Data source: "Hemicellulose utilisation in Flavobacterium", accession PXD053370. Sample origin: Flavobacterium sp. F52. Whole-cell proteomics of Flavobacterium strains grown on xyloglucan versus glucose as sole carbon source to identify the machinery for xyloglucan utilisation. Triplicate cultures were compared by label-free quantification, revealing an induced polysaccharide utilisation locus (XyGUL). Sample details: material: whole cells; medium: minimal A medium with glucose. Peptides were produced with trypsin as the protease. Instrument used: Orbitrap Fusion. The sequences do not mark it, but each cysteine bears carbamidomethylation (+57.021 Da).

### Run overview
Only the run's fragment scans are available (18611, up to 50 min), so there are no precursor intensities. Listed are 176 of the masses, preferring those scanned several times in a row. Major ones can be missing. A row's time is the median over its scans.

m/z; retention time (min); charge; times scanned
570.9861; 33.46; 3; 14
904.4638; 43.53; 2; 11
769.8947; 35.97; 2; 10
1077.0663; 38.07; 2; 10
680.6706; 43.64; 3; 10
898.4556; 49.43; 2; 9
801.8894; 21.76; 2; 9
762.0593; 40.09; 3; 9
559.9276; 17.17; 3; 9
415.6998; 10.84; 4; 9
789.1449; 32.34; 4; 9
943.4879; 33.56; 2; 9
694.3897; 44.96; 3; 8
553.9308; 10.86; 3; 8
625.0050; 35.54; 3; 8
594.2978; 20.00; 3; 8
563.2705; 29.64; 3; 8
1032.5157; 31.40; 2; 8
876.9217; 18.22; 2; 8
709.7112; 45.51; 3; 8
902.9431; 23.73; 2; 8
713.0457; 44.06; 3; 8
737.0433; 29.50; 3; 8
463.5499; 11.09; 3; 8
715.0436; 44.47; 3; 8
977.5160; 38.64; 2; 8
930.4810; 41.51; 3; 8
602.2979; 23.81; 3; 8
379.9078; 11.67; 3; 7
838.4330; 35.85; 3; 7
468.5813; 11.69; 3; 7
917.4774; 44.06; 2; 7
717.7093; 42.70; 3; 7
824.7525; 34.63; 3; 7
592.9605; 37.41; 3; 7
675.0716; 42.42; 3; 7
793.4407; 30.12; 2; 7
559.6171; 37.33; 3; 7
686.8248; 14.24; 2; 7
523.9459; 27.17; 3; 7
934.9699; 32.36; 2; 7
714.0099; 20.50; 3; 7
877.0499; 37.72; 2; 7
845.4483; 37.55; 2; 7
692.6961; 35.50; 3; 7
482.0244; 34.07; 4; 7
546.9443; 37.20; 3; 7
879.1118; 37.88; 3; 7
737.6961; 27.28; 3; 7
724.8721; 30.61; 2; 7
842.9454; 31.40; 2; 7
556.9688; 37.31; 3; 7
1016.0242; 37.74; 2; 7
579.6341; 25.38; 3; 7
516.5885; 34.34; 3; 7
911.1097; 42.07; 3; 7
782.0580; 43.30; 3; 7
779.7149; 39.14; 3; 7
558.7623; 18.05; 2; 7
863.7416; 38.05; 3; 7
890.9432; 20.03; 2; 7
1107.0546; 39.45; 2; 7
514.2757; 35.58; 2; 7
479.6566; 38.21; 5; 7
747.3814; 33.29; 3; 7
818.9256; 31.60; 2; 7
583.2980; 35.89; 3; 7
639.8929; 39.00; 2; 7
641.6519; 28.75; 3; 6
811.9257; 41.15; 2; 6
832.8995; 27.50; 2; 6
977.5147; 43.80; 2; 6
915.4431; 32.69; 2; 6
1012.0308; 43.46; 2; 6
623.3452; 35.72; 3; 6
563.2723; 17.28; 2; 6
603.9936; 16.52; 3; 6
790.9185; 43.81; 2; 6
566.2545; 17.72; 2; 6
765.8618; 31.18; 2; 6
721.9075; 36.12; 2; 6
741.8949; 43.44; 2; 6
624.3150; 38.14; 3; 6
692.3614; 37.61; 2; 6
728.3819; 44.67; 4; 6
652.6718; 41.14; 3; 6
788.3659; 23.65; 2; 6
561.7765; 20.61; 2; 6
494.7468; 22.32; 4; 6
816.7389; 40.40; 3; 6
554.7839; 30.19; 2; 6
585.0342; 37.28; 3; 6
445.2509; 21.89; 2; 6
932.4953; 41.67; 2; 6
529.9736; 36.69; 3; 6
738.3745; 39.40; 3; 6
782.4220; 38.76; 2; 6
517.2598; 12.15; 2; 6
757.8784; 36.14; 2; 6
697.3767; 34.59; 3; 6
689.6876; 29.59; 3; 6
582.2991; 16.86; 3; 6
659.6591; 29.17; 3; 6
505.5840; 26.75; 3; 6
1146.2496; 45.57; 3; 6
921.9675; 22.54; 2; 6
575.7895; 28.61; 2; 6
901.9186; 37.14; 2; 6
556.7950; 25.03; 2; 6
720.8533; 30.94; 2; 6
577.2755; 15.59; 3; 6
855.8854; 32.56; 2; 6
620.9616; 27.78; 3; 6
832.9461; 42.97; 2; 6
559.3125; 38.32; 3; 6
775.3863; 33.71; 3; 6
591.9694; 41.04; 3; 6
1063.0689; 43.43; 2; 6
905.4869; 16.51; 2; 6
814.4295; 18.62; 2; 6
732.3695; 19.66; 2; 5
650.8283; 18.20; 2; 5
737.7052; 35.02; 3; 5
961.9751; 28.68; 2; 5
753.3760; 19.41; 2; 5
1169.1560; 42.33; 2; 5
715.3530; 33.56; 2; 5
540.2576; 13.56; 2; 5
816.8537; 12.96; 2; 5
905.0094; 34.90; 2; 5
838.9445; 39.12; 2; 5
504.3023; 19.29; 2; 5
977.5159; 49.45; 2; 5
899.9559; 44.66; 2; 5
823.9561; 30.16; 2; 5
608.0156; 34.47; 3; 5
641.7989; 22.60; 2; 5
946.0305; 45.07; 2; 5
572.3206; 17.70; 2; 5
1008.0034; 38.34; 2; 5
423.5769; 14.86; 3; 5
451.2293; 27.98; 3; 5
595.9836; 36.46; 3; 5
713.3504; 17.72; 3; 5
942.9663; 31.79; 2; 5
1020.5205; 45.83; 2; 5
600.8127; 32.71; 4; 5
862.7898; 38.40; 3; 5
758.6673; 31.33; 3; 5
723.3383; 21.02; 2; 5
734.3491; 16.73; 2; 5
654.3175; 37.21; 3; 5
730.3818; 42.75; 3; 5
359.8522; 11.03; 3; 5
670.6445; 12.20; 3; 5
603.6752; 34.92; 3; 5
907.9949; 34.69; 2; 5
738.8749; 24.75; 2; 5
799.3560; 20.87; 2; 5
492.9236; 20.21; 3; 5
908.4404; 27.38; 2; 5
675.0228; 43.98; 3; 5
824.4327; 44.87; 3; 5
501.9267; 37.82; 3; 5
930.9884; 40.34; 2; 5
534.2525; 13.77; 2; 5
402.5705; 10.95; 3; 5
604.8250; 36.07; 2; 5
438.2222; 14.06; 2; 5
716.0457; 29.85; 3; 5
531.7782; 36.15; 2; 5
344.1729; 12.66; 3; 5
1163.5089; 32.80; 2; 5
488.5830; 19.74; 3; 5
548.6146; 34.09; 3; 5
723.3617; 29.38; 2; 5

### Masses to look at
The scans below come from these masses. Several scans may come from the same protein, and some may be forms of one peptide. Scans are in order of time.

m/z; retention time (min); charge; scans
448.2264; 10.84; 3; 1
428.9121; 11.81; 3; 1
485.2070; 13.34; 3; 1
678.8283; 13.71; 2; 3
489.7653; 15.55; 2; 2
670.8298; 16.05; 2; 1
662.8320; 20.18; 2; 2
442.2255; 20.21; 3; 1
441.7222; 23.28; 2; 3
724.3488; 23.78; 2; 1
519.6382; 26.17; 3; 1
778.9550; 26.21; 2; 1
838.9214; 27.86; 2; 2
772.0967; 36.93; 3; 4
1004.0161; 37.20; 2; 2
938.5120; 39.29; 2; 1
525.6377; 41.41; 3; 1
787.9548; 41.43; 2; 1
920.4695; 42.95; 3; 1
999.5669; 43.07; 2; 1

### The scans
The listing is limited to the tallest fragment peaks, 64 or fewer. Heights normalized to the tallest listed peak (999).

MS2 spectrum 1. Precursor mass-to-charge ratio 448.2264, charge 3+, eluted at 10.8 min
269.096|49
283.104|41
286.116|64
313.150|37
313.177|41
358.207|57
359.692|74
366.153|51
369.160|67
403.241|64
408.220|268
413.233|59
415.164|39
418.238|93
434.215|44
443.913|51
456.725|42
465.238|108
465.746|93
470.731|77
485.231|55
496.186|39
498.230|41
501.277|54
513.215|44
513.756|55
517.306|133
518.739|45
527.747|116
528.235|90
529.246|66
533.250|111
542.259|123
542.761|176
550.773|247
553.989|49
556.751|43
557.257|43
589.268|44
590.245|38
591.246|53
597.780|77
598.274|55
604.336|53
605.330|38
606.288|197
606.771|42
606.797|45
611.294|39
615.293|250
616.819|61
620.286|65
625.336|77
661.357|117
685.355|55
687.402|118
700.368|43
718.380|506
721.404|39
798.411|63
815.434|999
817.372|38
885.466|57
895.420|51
Interpretation: LEGNNPGGSVKDR 0.99
From: Cysteine synthase (cysM, A0AAC9CWM6, Flavobacterium anhuiense)
Fragment ions:
418.238 → y3
517.306 → y4
604.336 → y5
661.357 → y6
718.380 → y7
359.692 → y7(2+)
815.434 → y8
408.220 → y8(2+)
465.238 → y9(2+)
550.773 → y11(2+)
615.293 → y12(2+)
528.235 → b5
700.368 → y7-18
798.411 → y8-17
456.725 → y9-17(2+)
542.259 → y11-17(2+)
606.288 → y12-18(2+)
606.771 → y12-17(2+)

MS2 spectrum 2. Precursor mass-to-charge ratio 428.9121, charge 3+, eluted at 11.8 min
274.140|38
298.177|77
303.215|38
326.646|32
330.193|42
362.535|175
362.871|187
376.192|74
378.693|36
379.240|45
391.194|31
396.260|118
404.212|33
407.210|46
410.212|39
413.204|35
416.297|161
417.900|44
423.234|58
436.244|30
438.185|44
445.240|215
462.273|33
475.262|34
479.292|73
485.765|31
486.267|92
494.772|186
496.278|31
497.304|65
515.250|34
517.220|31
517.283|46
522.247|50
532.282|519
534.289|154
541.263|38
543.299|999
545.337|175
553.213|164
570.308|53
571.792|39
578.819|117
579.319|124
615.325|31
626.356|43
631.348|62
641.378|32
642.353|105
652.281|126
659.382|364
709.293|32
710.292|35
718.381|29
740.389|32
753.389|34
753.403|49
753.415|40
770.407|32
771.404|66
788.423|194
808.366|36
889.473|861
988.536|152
Interpretation: KAPLSENELKR 0.99
From: a variant or close relative of Peptidase S8/S53 subtilisin kexin sedolisin (NU08_0788, A0A444W2W2, Flavobacterium anhuiense)
Fragment ions:
303.215 → y2
416.297 → y3
545.337 → y4
659.382 → y5
330.193 → y5(2+)
788.423 → y6
988.536 → y8
494.772 → y8(2+)
543.299 → y9(2+)
362.535 → y9(3+)
578.819 → y10(2+)
497.304 → b5
626.356 → b6
740.389 → b7
641.378 → y5-18
642.353 → y5-17
770.407 → y6-18
771.404 → y6-17
485.765 → y8-18(2+)
486.267 → y8-17(2+)
534.289 → y9-18(2+)
570.308 → y10-17(2+)
479.292 → b5-18
423.234 → prec-17(3+)
298.177 → internal PLS
541.263 → internal PLSEN
362.871 → y9(3+) M+1
579.319 → y10(2+) M+1
Probable second peptide in the scan: YHHDVVGVNSR/3 at m/z 428.21, with y3 376.192, b3 438.185, y4 475.262, y5 532.282, b4 553.213, y6 631.348, b5 652.281, b7 808.366

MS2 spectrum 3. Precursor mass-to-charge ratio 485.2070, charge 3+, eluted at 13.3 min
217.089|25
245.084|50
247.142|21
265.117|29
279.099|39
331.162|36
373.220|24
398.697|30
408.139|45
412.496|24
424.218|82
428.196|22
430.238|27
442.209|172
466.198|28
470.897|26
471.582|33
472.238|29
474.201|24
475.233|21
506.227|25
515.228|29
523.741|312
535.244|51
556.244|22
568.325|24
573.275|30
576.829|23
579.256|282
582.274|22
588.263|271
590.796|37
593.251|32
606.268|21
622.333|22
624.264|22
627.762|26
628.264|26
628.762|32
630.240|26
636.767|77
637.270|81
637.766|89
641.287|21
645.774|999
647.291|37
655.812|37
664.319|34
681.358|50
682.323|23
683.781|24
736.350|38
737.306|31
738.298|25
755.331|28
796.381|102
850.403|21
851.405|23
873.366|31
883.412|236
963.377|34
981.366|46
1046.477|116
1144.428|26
Interpretation: YDEYSDKENYK 0.99
Fragment ions:
424.218 → y3
681.358 → y5
796.381 → y6
398.697 → y6(2+)
883.412 → y7
442.209 → y7(2+)
1046.477 → y8
523.741 → y8(2+)
588.263 → y9(2+)
645.774 → y10(2+)
279.099 → b2
408.139 → b3
1144.428 → b9
535.244 → y4-18
515.228 → y8-17(2+)
579.256 → y9-18(2+)
636.767 → y10-18(2+)
637.270 → y10-17(2+)
331.162 → internal SDK
637.766 → y10-17(2+) M+1

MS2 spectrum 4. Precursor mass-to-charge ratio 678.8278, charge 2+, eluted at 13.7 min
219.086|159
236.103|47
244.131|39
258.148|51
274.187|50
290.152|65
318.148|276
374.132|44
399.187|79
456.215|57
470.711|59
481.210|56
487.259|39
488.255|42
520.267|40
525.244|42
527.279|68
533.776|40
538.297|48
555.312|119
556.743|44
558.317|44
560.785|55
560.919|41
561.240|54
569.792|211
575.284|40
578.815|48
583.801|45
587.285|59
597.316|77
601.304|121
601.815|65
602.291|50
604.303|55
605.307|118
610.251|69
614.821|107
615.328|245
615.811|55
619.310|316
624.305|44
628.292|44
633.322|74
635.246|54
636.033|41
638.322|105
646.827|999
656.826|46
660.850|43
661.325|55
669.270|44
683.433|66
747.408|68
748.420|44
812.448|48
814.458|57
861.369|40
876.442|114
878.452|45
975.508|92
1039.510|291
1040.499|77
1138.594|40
Interpretation: M[+15.9949]AVYEKPEM[+15.9949]VK 0.99
From: Protein involved in polysaccharide export, contains SLBB domain of the beta-grasp fold (SAMN02927916_3614, A0ABY0M359, Flavobacterium anhuiense)
Fragment ions:
619.310 → y5
747.408 → y6
876.442 → y7
1039.510 → y8
520.267 → y8(2+)
1138.594 → y9
569.792 → y9(2+)
605.307 → y10(2+)
318.148 → b3
481.210 → b4
610.251 → b5
555.312 → y5-64
601.304 → y5-18
602.291 → y5-17
812.448 → y7-64
975.508 → y8-64
560.785 → y9-18(2+)
290.152 → a3
646.827 → prec-64(2+)

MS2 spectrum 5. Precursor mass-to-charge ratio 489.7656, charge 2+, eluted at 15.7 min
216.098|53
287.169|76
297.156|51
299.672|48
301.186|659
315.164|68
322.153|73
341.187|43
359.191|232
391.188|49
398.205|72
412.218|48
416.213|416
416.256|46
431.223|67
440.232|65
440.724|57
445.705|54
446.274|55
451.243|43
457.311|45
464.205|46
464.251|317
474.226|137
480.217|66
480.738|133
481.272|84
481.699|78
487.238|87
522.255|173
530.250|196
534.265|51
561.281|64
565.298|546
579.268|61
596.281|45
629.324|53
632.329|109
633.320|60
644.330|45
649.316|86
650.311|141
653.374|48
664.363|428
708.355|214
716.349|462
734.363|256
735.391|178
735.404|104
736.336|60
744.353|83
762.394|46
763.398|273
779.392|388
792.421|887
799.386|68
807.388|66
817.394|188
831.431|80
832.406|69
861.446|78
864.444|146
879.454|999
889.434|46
Interpretation: VSGAVTYPGK 0.99
From: Protein involved in polysaccharide export, contains SLBB domain of the beta-grasp fold (SAMN02927916_3614, A0ABY0M359, Flavobacterium anhuiense)
Fragment ions:
301.186 → y3
464.251 → y4
565.298 → y5
664.363 → y6
735.404 → y7
792.421 → y8
879.454 → y9
440.232 → y9(2+)
315.164 → b4
832.406 → b9
861.446 → y9-18
431.223 → y9-18(2+)
297.156 → b4-18
287.169 → a4
216.098 → internal SGA

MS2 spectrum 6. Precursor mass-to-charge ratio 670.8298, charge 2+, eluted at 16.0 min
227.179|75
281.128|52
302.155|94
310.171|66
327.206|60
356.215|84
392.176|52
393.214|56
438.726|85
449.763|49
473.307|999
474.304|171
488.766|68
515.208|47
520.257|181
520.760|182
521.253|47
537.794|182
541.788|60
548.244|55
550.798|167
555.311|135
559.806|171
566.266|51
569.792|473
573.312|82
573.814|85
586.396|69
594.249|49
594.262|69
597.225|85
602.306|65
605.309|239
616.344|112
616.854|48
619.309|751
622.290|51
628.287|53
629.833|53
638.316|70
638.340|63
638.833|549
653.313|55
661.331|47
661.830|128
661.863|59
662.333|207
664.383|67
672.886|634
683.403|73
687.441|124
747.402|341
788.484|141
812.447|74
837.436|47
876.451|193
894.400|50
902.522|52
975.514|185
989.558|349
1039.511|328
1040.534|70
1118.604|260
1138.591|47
Relative to scan 4, this peptide measures about 16.00 Da lighter. Shared peaks include scan 4's y5, y6, y7, y8, y8(2+), y9, y9(2+) and y10(2+). Moved by the same mass: that scan's b3 to 302.155, b5 to 594.262.
Interpretation: MAVYEKPEM[+15.9949]VK 0.99
From: Protein involved in polysaccharide export, contains SLBB domain of the beta-grasp fold (SAMN02927916_3614, A0ABY0M359, Flavobacterium anhuiense)
Fragment ions:
393.214 → y3
619.309 → y5
747.402 → y6
876.451 → y7
438.726 → y7(2+)
1039.511 → y8
520.257 → y8(2+)
1138.591 → y9
569.792 → y9(2+)
605.309 → y10(2+)
302.155 → b3
594.262 → b5
548.244 → b9(2+)
555.311 → y5-64
683.403 → y6-64
812.447 → y7-64
975.514 → y8-64
537.794 → y9-64(2+)
573.312 → y10-64(2+)
566.266 → a5
638.833 → prec-64(2+)
661.830 → prec-18(2+)
520.760 → y8(2+) M+1
573.814 → y10-64(2+) M+1
662.333 → prec-18(2+) M+1

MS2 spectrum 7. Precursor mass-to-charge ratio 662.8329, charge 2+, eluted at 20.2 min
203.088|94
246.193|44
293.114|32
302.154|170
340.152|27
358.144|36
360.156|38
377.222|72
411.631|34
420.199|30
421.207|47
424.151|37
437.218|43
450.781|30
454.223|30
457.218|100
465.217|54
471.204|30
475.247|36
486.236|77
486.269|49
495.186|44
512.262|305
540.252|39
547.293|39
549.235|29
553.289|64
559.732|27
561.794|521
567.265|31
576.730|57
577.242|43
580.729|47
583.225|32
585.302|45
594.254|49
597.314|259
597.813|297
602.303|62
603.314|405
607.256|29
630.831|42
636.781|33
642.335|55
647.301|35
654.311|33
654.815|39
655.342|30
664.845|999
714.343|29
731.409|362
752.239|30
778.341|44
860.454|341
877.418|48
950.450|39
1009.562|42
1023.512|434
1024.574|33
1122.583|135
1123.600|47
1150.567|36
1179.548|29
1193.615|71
Compared with scan 6, the neutral mass is about 15.99 Da lighter. Recurring here: scan 6's b3 and b5. Moved by the same mass, divided by the ion's charge: that scan's b9(2+) to 540.252, y3 to 377.222, y5 to 603.314, y6 to 731.409, y7 to 860.454.
Interpretation: MAVYEKPEMVK 0.99
From: Protein involved in polysaccharide export, contains SLBB domain of the beta-grasp fold (SAMN02927916_3614, A0ABY0M359, Flavobacterium anhuiense)
Fragment ions:
377.222 → y3
603.314 → y5
731.409 → y6
860.454 → y7
1023.512 → y8
512.262 → y8(2+)
1122.583 → y9
561.794 → y9(2+)
1193.615 → y10
597.314 → y10(2+)
203.088 → b2
302.154 → b3
465.217 → b4
594.254 → b5
540.252 → b9(2+)
585.302 → y5-18
553.289 → y9-17(2+)
437.218 → a4
654.311 → prec-17(2+)
293.114 → internal YE
358.144 → internal PEM
360.156 → internal EMV
421.207 → internal YEK
486.236 → internal KPEM
597.813 → y10(2+) M+1
654.815 → prec-17(2+) M+1

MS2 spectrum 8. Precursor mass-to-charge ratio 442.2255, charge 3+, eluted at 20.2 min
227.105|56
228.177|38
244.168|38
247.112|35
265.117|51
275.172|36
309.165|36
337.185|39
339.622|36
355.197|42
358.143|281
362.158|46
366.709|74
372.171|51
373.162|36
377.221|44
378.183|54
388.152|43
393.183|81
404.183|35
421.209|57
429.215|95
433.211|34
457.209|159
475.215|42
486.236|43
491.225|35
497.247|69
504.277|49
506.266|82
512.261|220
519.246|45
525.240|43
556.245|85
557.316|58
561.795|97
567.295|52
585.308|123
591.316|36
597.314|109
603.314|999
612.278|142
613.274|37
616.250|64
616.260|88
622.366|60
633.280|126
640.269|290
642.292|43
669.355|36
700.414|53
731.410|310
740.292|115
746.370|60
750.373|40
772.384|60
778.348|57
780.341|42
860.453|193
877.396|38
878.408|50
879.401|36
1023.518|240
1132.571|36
Same neutral mass as scan 7, at another charge and at about the same time. The peaks in common include scan 7's y3, y5, y6, y7, y8, y8(2+), y9(2+) and y10(2+).
Interpretation: MAVYEKPEMVK 0.99
From: Protein involved in polysaccharide export, contains SLBB domain of the beta-grasp fold (SAMN02927916_3614, A0ABY0M359, Flavobacterium anhuiense)
Fragment ions:
377.221 → y3
506.266 → y4
603.314 → y5
731.410 → y6
860.453 → y7
1023.518 → y8
512.261 → y8(2+)
561.795 → y9(2+)
597.314 → y10(2+)
585.308 → y5-18
337.185 → internal EKP-18
355.197 → internal EKP
358.143 → internal PEM
421.209 → internal YEK
457.209 → internal PEMV
486.236 → internal KPEM

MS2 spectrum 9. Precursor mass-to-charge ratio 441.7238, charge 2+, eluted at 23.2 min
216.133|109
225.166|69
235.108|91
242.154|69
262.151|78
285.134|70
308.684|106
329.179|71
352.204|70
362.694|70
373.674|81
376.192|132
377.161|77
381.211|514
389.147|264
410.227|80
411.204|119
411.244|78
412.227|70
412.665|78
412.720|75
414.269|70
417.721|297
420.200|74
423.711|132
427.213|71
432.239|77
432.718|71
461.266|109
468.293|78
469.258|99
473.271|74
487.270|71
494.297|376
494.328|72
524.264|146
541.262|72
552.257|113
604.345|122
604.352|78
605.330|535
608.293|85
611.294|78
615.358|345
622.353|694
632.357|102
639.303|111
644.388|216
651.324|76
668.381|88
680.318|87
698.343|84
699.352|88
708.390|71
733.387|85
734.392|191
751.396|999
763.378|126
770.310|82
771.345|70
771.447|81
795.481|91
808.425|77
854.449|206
Interpretation: MEQLFSK 0.99
Fragment ions:
381.211 → y3
494.297 → y4
622.353 → y5
751.396 → y6
389.147 → b3
216.133 → y2-18
604.345 → y5-18
605.330 → y5-17
733.387 → y6-18
432.718 → prec-18(2+)
235.108 → internal FS

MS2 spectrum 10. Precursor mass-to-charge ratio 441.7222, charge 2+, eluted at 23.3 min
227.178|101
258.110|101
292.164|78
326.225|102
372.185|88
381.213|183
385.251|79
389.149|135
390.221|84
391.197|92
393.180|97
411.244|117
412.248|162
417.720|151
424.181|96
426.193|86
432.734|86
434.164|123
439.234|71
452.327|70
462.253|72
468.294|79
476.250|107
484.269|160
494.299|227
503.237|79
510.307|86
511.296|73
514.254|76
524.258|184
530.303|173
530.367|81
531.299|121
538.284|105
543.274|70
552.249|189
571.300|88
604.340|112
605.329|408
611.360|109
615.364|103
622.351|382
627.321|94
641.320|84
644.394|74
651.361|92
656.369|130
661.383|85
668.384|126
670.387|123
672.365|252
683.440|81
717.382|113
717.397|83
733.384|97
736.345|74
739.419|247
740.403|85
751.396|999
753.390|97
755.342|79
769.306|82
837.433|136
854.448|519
The same precursor as scan 9 and at about the same time. Shared peaks include that scan's b3, y3, y4, y5 and y6.
Interpretation: MEQLFSK 0.98
Fragment ions:
381.213 → y3
494.299 → y4
622.351 → y5
751.396 → y6
389.149 → b3
736.345 → b6
604.340 → y5-18
605.329 → y5-17
733.384 → y6-18
476.250 → internal QLFS

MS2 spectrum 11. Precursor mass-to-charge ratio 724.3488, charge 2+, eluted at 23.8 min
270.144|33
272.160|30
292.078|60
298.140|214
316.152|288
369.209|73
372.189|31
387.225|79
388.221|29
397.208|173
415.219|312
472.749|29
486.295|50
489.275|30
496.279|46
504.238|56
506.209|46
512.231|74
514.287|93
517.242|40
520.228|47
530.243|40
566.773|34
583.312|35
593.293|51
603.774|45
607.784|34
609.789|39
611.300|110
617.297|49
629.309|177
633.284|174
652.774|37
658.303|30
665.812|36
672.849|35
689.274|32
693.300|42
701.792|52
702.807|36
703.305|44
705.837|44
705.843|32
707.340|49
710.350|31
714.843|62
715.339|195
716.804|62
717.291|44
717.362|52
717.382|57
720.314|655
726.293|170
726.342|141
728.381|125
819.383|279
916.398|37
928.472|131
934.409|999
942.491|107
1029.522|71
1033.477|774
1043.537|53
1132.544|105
Interpretation: VDTVVDVSEEEAR 0.99
From: Cysteine synthase (cysM, A0AAC9CWM6, Flavobacterium anhuiense)
Fragment ions:
504.238 → y4
633.284 → y5
720.314 → y6
819.383 → y7
934.409 → y8
1033.477 → y9
517.242 → y9(2+)
1132.544 → y10
566.773 → y10(2+)
617.297 → y11(2+)
316.152 → b3
415.219 → b4
514.287 → b5
629.309 → b6
728.381 → b7
916.398 → y8-18
665.812 → y12-18(2+)
298.140 → b3-18
397.208 → b4-18
496.279 → b5-18
611.300 → b6-18
387.225 → a4
486.295 → a5
715.339 → prec-18(2+)

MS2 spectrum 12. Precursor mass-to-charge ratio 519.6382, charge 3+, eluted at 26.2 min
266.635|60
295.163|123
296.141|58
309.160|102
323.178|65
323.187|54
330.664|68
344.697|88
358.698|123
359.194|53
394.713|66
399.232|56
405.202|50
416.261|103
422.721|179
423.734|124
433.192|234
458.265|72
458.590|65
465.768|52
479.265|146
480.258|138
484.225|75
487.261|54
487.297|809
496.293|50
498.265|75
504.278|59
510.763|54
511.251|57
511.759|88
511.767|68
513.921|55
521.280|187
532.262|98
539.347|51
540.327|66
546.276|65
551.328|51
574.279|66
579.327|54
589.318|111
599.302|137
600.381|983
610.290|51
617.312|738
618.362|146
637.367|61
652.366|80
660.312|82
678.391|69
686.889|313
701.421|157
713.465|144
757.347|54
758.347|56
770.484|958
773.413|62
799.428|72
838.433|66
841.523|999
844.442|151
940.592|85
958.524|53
Interpretation: ALHGTHVAGIIAQIR 0.99
From: Peptidase S8/S53 subtilisin kexin sedolisin (NU08_0788, A0A444W2W2, Flavobacterium anhuiense)
Fragment ions:
416.261 → y3
487.297 → y4
600.381 → y5
713.465 → y6
770.484 → y7
841.523 → y8
940.592 → y9
618.362 → y12(2+)
686.889 → y13(2+)
458.265 → y13(3+)
480.258 → b5
617.312 → b6
309.160 → b6(2+)
358.698 → b7(2+)
844.442 → b9
422.721 → b9(2+)
479.265 → b10(2+)
399.232 → y3-17
599.302 → b6-18
589.318 → a6
433.192 → internal HGTH

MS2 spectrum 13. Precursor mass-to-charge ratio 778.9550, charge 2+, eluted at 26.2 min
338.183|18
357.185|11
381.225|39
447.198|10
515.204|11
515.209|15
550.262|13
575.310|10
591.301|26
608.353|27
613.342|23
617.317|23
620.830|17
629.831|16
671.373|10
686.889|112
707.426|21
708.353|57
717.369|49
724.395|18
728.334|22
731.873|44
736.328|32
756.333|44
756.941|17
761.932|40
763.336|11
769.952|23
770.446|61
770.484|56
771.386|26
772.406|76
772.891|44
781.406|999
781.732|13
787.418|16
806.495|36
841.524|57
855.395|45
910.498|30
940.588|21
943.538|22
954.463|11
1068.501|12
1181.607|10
The same neutral mass as scan 12, in a different charge state and at about the same time. Recurring here: that scan's b6, y7, y8, y9 and y13(2+).
Interpretation: ALHGTHVAGIIAQIR 0.90
From: Peptidase S8/S53 subtilisin kexin sedolisin (NU08_0788, A0A444W2W2, Flavobacterium anhuiense)
Fragment ions:
770.484 → y7
841.524 → y8
940.588 → y9
686.889 → y13(2+)
617.317 → b6
787.418 → b8
769.952 → prec-18(2+)
770.446 → prec-17(2+)

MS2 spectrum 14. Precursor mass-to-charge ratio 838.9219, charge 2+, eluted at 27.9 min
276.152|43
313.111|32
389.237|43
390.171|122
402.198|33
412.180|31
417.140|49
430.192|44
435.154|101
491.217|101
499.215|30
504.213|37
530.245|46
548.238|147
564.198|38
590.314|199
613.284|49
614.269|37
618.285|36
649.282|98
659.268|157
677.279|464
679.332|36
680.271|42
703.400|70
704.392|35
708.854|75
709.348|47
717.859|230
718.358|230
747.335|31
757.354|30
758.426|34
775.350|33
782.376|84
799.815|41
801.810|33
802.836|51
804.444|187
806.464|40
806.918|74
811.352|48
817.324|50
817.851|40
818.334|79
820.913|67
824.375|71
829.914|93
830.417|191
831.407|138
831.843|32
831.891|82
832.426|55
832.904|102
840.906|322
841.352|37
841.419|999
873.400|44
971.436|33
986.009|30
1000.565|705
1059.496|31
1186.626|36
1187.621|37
Interpretation: LEM[+15.9949]TGEPVTISNIEK 0.99
From: Phage shock protein PspC (NU08_4267, A0A444VSY0, Flavobacterium anhuiense)
Fragment ions:
276.152 → y2
389.237 → y3
590.314 → y5
703.400 → y6
804.444 → y7
1000.565 → y9
1186.626 → y11
717.859 → y13(2+)
782.376 → y14(2+)
390.171 → b3
491.217 → b4
548.238 → b5
677.279 → b6
873.400 → b8
708.854 → y13-18(2+)
709.348 → y13-17(2+)
613.284 → b6-64
659.268 → b6-18
649.282 → a6
806.918 → prec-64(2+)
829.914 → prec-18(2+)
830.417 → prec-17(2+)
435.154 → internal EM[+15.9949]TG
718.358 → y13(2+) M+1
1187.621 → y11 M+1

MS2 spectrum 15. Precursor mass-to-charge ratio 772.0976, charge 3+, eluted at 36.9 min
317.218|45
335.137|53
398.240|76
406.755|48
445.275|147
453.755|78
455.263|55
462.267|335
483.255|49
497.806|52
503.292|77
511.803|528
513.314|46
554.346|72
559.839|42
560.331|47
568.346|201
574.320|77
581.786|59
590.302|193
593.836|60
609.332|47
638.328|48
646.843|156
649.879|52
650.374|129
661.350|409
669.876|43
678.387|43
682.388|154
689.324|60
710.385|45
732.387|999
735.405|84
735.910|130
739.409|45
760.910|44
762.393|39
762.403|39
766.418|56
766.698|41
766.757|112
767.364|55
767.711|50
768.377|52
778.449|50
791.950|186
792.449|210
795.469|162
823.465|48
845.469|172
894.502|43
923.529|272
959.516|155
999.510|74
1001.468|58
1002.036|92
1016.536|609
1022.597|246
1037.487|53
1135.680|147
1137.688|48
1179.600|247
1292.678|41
Interpretation: ALKPTGNIQVLYGNLASEGAVAK 0.99
Fragment ions:
317.218 → y3
445.275 → y5
574.320 → y6
661.350 → y7
732.387 → y8
845.469 → y9
959.516 → y10
1016.536 → y11
1179.600 → y12
590.302 → y12(2+)
1292.678 → y13
646.843 → y13(2+)
568.346 → b6
682.388 → b7
795.469 → b8
398.240 → b8(2+)
923.529 → b9
462.267 → b9(2+)
1022.597 → b10
511.803 → b10(2+)
1135.680 → b11
649.879 → b12(2+)
678.387 → b13(2+)
735.405 → b14(2+)
791.950 → b15(2+)
999.510 → y11-17
581.786 → y12-17(2+)
638.328 → y13-17(2+)
778.449 → b8-17
453.755 → b9-17(2+)
503.292 → b10-17(2+)
669.876 → b13-17(2+)
766.418 → prec-17(3+)
335.137 → internal YGN
455.263 → internal NIQV
483.255 → internal PTGNI
735.910 → b14(2+) M+1
766.757 → prec-17(3+) M+1
792.449 → b15(2+) M+1

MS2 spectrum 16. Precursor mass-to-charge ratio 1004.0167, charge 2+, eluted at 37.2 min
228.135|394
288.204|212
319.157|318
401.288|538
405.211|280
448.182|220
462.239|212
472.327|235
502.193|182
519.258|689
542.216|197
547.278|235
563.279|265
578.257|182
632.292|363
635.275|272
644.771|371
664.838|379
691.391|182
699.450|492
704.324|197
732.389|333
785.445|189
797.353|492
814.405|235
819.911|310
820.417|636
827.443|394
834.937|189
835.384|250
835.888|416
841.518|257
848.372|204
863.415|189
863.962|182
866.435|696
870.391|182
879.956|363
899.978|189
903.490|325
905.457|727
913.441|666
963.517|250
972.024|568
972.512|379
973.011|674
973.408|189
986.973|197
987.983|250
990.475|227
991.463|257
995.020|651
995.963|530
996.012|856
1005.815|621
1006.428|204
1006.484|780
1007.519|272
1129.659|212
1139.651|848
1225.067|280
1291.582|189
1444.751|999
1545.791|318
Interpretation: YLQGTSM[+15.9949]ASPNAAGVAALIR 0.99
From: Peptidase S8/S53 subtilisin kexin sedolisin (NU08_0788, A0A444W2W2, Flavobacterium anhuiense)
Fragment ions:
288.204 → y2
401.288 → y3
472.327 → y4
699.450 → y7
841.518 → y9
1139.651 → y12
1444.751 → y15
1545.791 → y16
405.211 → b3
462.239 → b4
563.279 → b5
797.353 → b7
632.292 → b6-18
1291.582 → b13-17
972.024 → prec-64(2+)
995.020 → prec-18(2+)
228.135 → internal AGV

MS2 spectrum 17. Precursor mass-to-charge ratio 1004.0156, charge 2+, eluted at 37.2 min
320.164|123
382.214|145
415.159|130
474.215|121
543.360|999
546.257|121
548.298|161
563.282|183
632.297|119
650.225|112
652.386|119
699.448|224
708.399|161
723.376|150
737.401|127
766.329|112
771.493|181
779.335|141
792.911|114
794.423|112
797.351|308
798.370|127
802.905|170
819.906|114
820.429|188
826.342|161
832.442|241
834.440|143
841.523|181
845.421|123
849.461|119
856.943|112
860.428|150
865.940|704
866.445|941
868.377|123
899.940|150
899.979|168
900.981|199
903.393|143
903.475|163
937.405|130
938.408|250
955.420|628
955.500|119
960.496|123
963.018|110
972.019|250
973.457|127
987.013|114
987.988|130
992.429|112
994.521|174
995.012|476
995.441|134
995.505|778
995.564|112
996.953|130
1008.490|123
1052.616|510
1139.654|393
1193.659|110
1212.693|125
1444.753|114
Same precursor as scan 16 and at about the same time. Shared peaks include scan 16's b5, b7, y7, y9, y12 and y15.
Interpretation: YLQGTSM[+15.9949]ASPNAAGVAALIR 0.90
From: Peptidase S8/S53 subtilisin kexin sedolisin (NU08_0788, A0A444W2W2, Flavobacterium anhuiense)
Fragment ions:
543.360 → y5
699.448 → y7
841.523 → y9
1052.616 → y11
1139.654 → y12
1444.753 → y15
865.940 → y18(2+)
563.282 → b5
797.351 → b7
868.377 → b8
955.420 → b9
1193.659 → y13-17
792.911 → y17-18(2+)
856.943 → y18-18(2+)
546.257 → b5-17
632.297 → b6-18
779.335 → b7-18
937.405 → b9-18
972.019 → prec-64(2+)
995.012 → prec-18(2+)
995.505 → prec-17(2+)
866.445 → y18(2+) M+1

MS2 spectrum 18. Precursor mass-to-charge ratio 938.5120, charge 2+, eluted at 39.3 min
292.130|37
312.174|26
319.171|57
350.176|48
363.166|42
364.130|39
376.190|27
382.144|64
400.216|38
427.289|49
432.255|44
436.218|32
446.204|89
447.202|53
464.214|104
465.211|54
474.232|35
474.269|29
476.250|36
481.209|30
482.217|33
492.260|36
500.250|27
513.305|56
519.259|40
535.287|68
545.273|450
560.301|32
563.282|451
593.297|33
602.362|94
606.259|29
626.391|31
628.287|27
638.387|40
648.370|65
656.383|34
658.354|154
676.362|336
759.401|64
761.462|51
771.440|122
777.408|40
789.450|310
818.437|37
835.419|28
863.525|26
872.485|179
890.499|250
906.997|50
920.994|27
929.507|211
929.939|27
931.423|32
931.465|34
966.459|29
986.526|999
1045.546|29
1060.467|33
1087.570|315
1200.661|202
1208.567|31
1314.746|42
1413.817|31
Interpretation: AYGATVILTPASEGIIGSR 0.99
From: Cysteine synthase (cysM, A0AAC9CWM6, Flavobacterium anhuiense)
Fragment ions:
319.171 → y3
432.255 → y4
602.362 → y6
818.437 → y8
986.526 → y10
1087.570 → y11
1200.661 → y12
292.130 → b3
363.166 → b4
464.214 → b5
563.282 → b6
676.362 → b7
789.450 → b8
890.499 → b9
535.287 → y11-18(2+)
648.370 → y13-18(2+)
446.204 → b5-18
545.273 → b6-18
658.354 → b7-18
771.440 → b8-18
872.485 → b9-18
436.218 → a5
929.507 → prec-18(2+)
427.289 → internal TVIL

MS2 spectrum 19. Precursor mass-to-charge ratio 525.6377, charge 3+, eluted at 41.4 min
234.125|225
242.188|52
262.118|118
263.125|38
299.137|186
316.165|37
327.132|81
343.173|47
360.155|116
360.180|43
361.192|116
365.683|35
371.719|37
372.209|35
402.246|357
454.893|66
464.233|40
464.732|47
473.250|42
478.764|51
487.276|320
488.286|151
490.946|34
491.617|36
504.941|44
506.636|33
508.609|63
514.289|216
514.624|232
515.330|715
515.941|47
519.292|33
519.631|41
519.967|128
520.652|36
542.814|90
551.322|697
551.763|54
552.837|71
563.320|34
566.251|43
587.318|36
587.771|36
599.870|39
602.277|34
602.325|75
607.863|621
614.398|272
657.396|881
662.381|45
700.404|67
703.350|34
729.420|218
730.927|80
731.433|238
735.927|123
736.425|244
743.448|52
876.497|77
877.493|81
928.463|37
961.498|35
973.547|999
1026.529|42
Interpretation: NFVLKPFDVINIR 0.99
From: Protein involved in polysaccharide export, contains SLBB domain of the beta-grasp fold (SAMN02927916_3614, A0ABY0M359, Flavobacterium anhuiense)
Fragment ions:
402.246 → y3
515.330 → y4
614.398 → y5
729.420 → y6
876.497 → y7
973.547 → y8
487.276 → y8(2+)
551.322 → y9(2+)
607.863 → y10(2+)
657.396 → y11(2+)
730.927 → y12(2+)
262.118 → b2
361.192 → b3
961.498 → b8
478.764 → y8-17(2+)
542.814 → y9-17(2+)
343.173 → b3-18
234.125 → a2
519.631 → prec-18(3+)
519.967 → prec-17(3+)
360.155 → internal PFD
877.493 → y7 M+1

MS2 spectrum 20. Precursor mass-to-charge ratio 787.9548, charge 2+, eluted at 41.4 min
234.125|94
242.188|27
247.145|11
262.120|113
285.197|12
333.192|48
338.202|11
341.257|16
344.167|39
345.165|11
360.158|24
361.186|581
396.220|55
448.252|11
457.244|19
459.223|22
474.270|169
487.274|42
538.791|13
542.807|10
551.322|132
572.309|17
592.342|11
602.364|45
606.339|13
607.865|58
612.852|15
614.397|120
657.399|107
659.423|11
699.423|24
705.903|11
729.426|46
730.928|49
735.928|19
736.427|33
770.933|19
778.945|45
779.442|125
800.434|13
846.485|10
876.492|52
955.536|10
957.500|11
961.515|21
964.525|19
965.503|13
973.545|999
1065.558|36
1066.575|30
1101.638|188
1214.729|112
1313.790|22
Same neutral mass as scan 19, in a different charge state and at about the same time. Shared peaks include scan 19's y6, y7, y8, y8(2+), y9(2+), y10(2+), y11(2+) and y12(2+).
Interpretation: NFVLKPFDVINIR 0.99
From: Protein involved in polysaccharide export, contains SLBB domain of the beta-grasp fold (SAMN02927916_3614, A0ABY0M359, Flavobacterium anhuiense)
Fragment ions:
614.397 → y5
729.426 → y6
876.492 → y7
973.545 → y8
487.274 → y8(2+)
1101.638 → y9
551.322 → y9(2+)
1214.729 → y10
607.865 → y10(2+)
1313.790 → y11
657.399 → y11(2+)
730.928 → y12(2+)
262.120 → b2
361.186 → b3
474.270 → b4
602.364 → b5
699.423 → b6
846.485 → b7
961.515 → b8
955.536 → y8-18
542.807 → y9-17(2+)
457.244 → b4-17
234.125 → a2
333.192 → a3
778.945 → prec-18(2+)
779.442 → prec-17(2+)
242.188 → internal LK
247.145 → internal FV
341.257 → internal VLK
459.223 → internal PFDV
572.309 → internal PFDVI

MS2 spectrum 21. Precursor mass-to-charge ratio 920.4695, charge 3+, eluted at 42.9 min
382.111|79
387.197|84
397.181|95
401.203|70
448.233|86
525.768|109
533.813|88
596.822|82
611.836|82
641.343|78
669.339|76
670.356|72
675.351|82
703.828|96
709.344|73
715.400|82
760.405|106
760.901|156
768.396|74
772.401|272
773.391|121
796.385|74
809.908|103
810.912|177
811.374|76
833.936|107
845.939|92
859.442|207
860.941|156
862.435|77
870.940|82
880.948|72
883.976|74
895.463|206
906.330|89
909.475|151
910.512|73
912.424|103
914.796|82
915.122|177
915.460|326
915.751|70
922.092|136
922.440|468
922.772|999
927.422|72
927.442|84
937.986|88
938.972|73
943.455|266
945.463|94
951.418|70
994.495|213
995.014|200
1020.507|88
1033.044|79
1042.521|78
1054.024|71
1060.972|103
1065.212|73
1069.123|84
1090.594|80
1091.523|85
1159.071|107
Interpretation: MKFTAEQIAGILEGEVVGNPNAEVSR 0.60
Fragment ions:
675.351 → y6
772.401 → y7
943.455 → y9
1042.521 → y10
1020.507 → b9
809.908 → b15(2+)
859.442 → b16(2+)
994.495 → b19(2+)
914.796 → prec-17(3+)
915.122 → prec-17(3+) M+1
915.460 → prec-17(3+) M+2

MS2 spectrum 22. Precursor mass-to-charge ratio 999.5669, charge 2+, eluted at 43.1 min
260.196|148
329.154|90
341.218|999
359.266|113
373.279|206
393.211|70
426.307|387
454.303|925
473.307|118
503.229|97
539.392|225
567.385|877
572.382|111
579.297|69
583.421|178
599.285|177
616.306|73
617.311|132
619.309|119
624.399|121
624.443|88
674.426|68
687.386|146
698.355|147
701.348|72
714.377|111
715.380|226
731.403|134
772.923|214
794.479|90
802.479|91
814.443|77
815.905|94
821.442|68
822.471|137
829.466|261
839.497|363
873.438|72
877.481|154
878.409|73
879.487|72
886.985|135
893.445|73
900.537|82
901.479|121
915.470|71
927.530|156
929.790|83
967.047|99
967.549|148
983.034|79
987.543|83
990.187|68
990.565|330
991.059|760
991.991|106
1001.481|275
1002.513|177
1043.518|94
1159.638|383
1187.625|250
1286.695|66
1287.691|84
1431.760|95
Interpretation: LLNLIGNTPLM[+15.9949]ETVNLVK 0.99
From: Cysteine synthase (cysM, A0AAC9CWM6, Flavobacterium anhuiense)
Fragment ions:
359.266 → y3
473.307 → y4
572.382 → y5
802.479 → y7
1159.638 → y10
1431.760 → y13
772.923 → y14(2+)
829.466 → y15(2+)
341.218 → b3
454.303 → b4
567.385 → b5
624.399 → b6
839.497 → b8
877.481 → y16-18(2+)
822.471 → b8-17
426.307 → a4
539.392 → a5
990.565 → prec-18(2+)
991.059 → prec-17(2+)

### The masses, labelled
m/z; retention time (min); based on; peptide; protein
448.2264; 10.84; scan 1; LEGNNPGGSVKDR; cysM
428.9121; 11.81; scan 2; KAPLSENELKR; a variant or close relative of Peptidase S8/S53 subtilisin kexin sedolisin (A0A444W2W2)
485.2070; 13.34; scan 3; YDEYSDKENYK; -
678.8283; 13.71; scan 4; M[+15.9949]AVYEKPEM[+15.9949]VK; Protein involved in polysaccharide export, contains SLBB domain of the beta-grasp fold (A0ABY0M359)
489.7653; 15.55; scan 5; VSGAVTYPGK; Protein involved in polysaccharide export, contains SLBB domain of the beta-grasp fold (A0ABY0M359)
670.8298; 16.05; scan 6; MAVYEKPEM[+15.9949]VK; Protein involved in polysaccharide export, contains SLBB domain of the beta-grasp fold (A0ABY0M359)
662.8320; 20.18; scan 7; MAVYEKPEMVK; Protein involved in polysaccharide export, contains SLBB domain of the beta-grasp fold (A0ABY0M359)
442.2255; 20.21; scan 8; MAVYEKPEMVK; Protein involved in polysaccharide export, contains SLBB domain of the beta-grasp fold (A0ABY0M359)
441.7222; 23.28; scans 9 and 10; MEQLFSK; -
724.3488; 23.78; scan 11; VDTVVDVSEEEAR; cysM
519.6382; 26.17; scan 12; ALHGTHVAGIIAQIR; Peptidase S8/S53 subtilisin kexin sedolisin (A0A444W2W2)
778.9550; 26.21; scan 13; ALHGTHVAGIIAQIR; Peptidase S8/S53 subtilisin kexin sedolisin (A0A444W2W2)
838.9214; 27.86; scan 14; LEM[+15.9949]TGEPVTISNIEK; Phage shock protein PspC (A0A444VSY0)
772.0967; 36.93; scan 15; ALKPTGNIQVLYGNLASEGAVAK; -
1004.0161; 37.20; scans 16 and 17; YLQGTSM[+15.9949]ASPNAAGVAALIR; Peptidase S8/S53 subtilisin kexin sedolisin (A0A444W2W2)
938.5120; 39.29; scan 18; AYGATVILTPASEGIIGSR; cysM
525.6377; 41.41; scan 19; NFVLKPFDVINIR; Protein involved in polysaccharide export, contains SLBB domain of the beta-grasp fold (A0ABY0M359)
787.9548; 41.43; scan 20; NFVLKPFDVINIR; Protein involved in polysaccharide export, contains SLBB domain of the beta-grasp fold (A0ABY0M359)
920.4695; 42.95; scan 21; MKFTAEQIAGILEGEVVGNPNAEVSR (uncertain); -
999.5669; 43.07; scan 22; LLNLIGNTPLM[+15.9949]ETVNLVK; cysM

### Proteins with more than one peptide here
- Scans 1, 11, 18 and 22: 4 peptides of Cysteine synthase (cysM, A0AAC9CWM6, Flavobacterium anhuiense). These scans cover residues 6-23, 33-45, 107-125 and 228-240 of its 295 residues.
- Scans 2, 12, 13, 16 and 17: 3 peptides of Peptidase S8/S53 subtilisin kexin sedolisin (NU08_0788, A0A444W2W2, Flavobacterium anhuiense) or of its close relatives.
- Scans 4, 5, 6, 7, 8, 19 and 20: 3 peptides of Protein involved in polysaccharide export, contains SLBB domain of the beta-grasp fold (SAMN02927916_3614, A0ABY0M359, Flavobacterium anhuiense). These scans cover residues 568-580 and 582-602 of its 831 residues.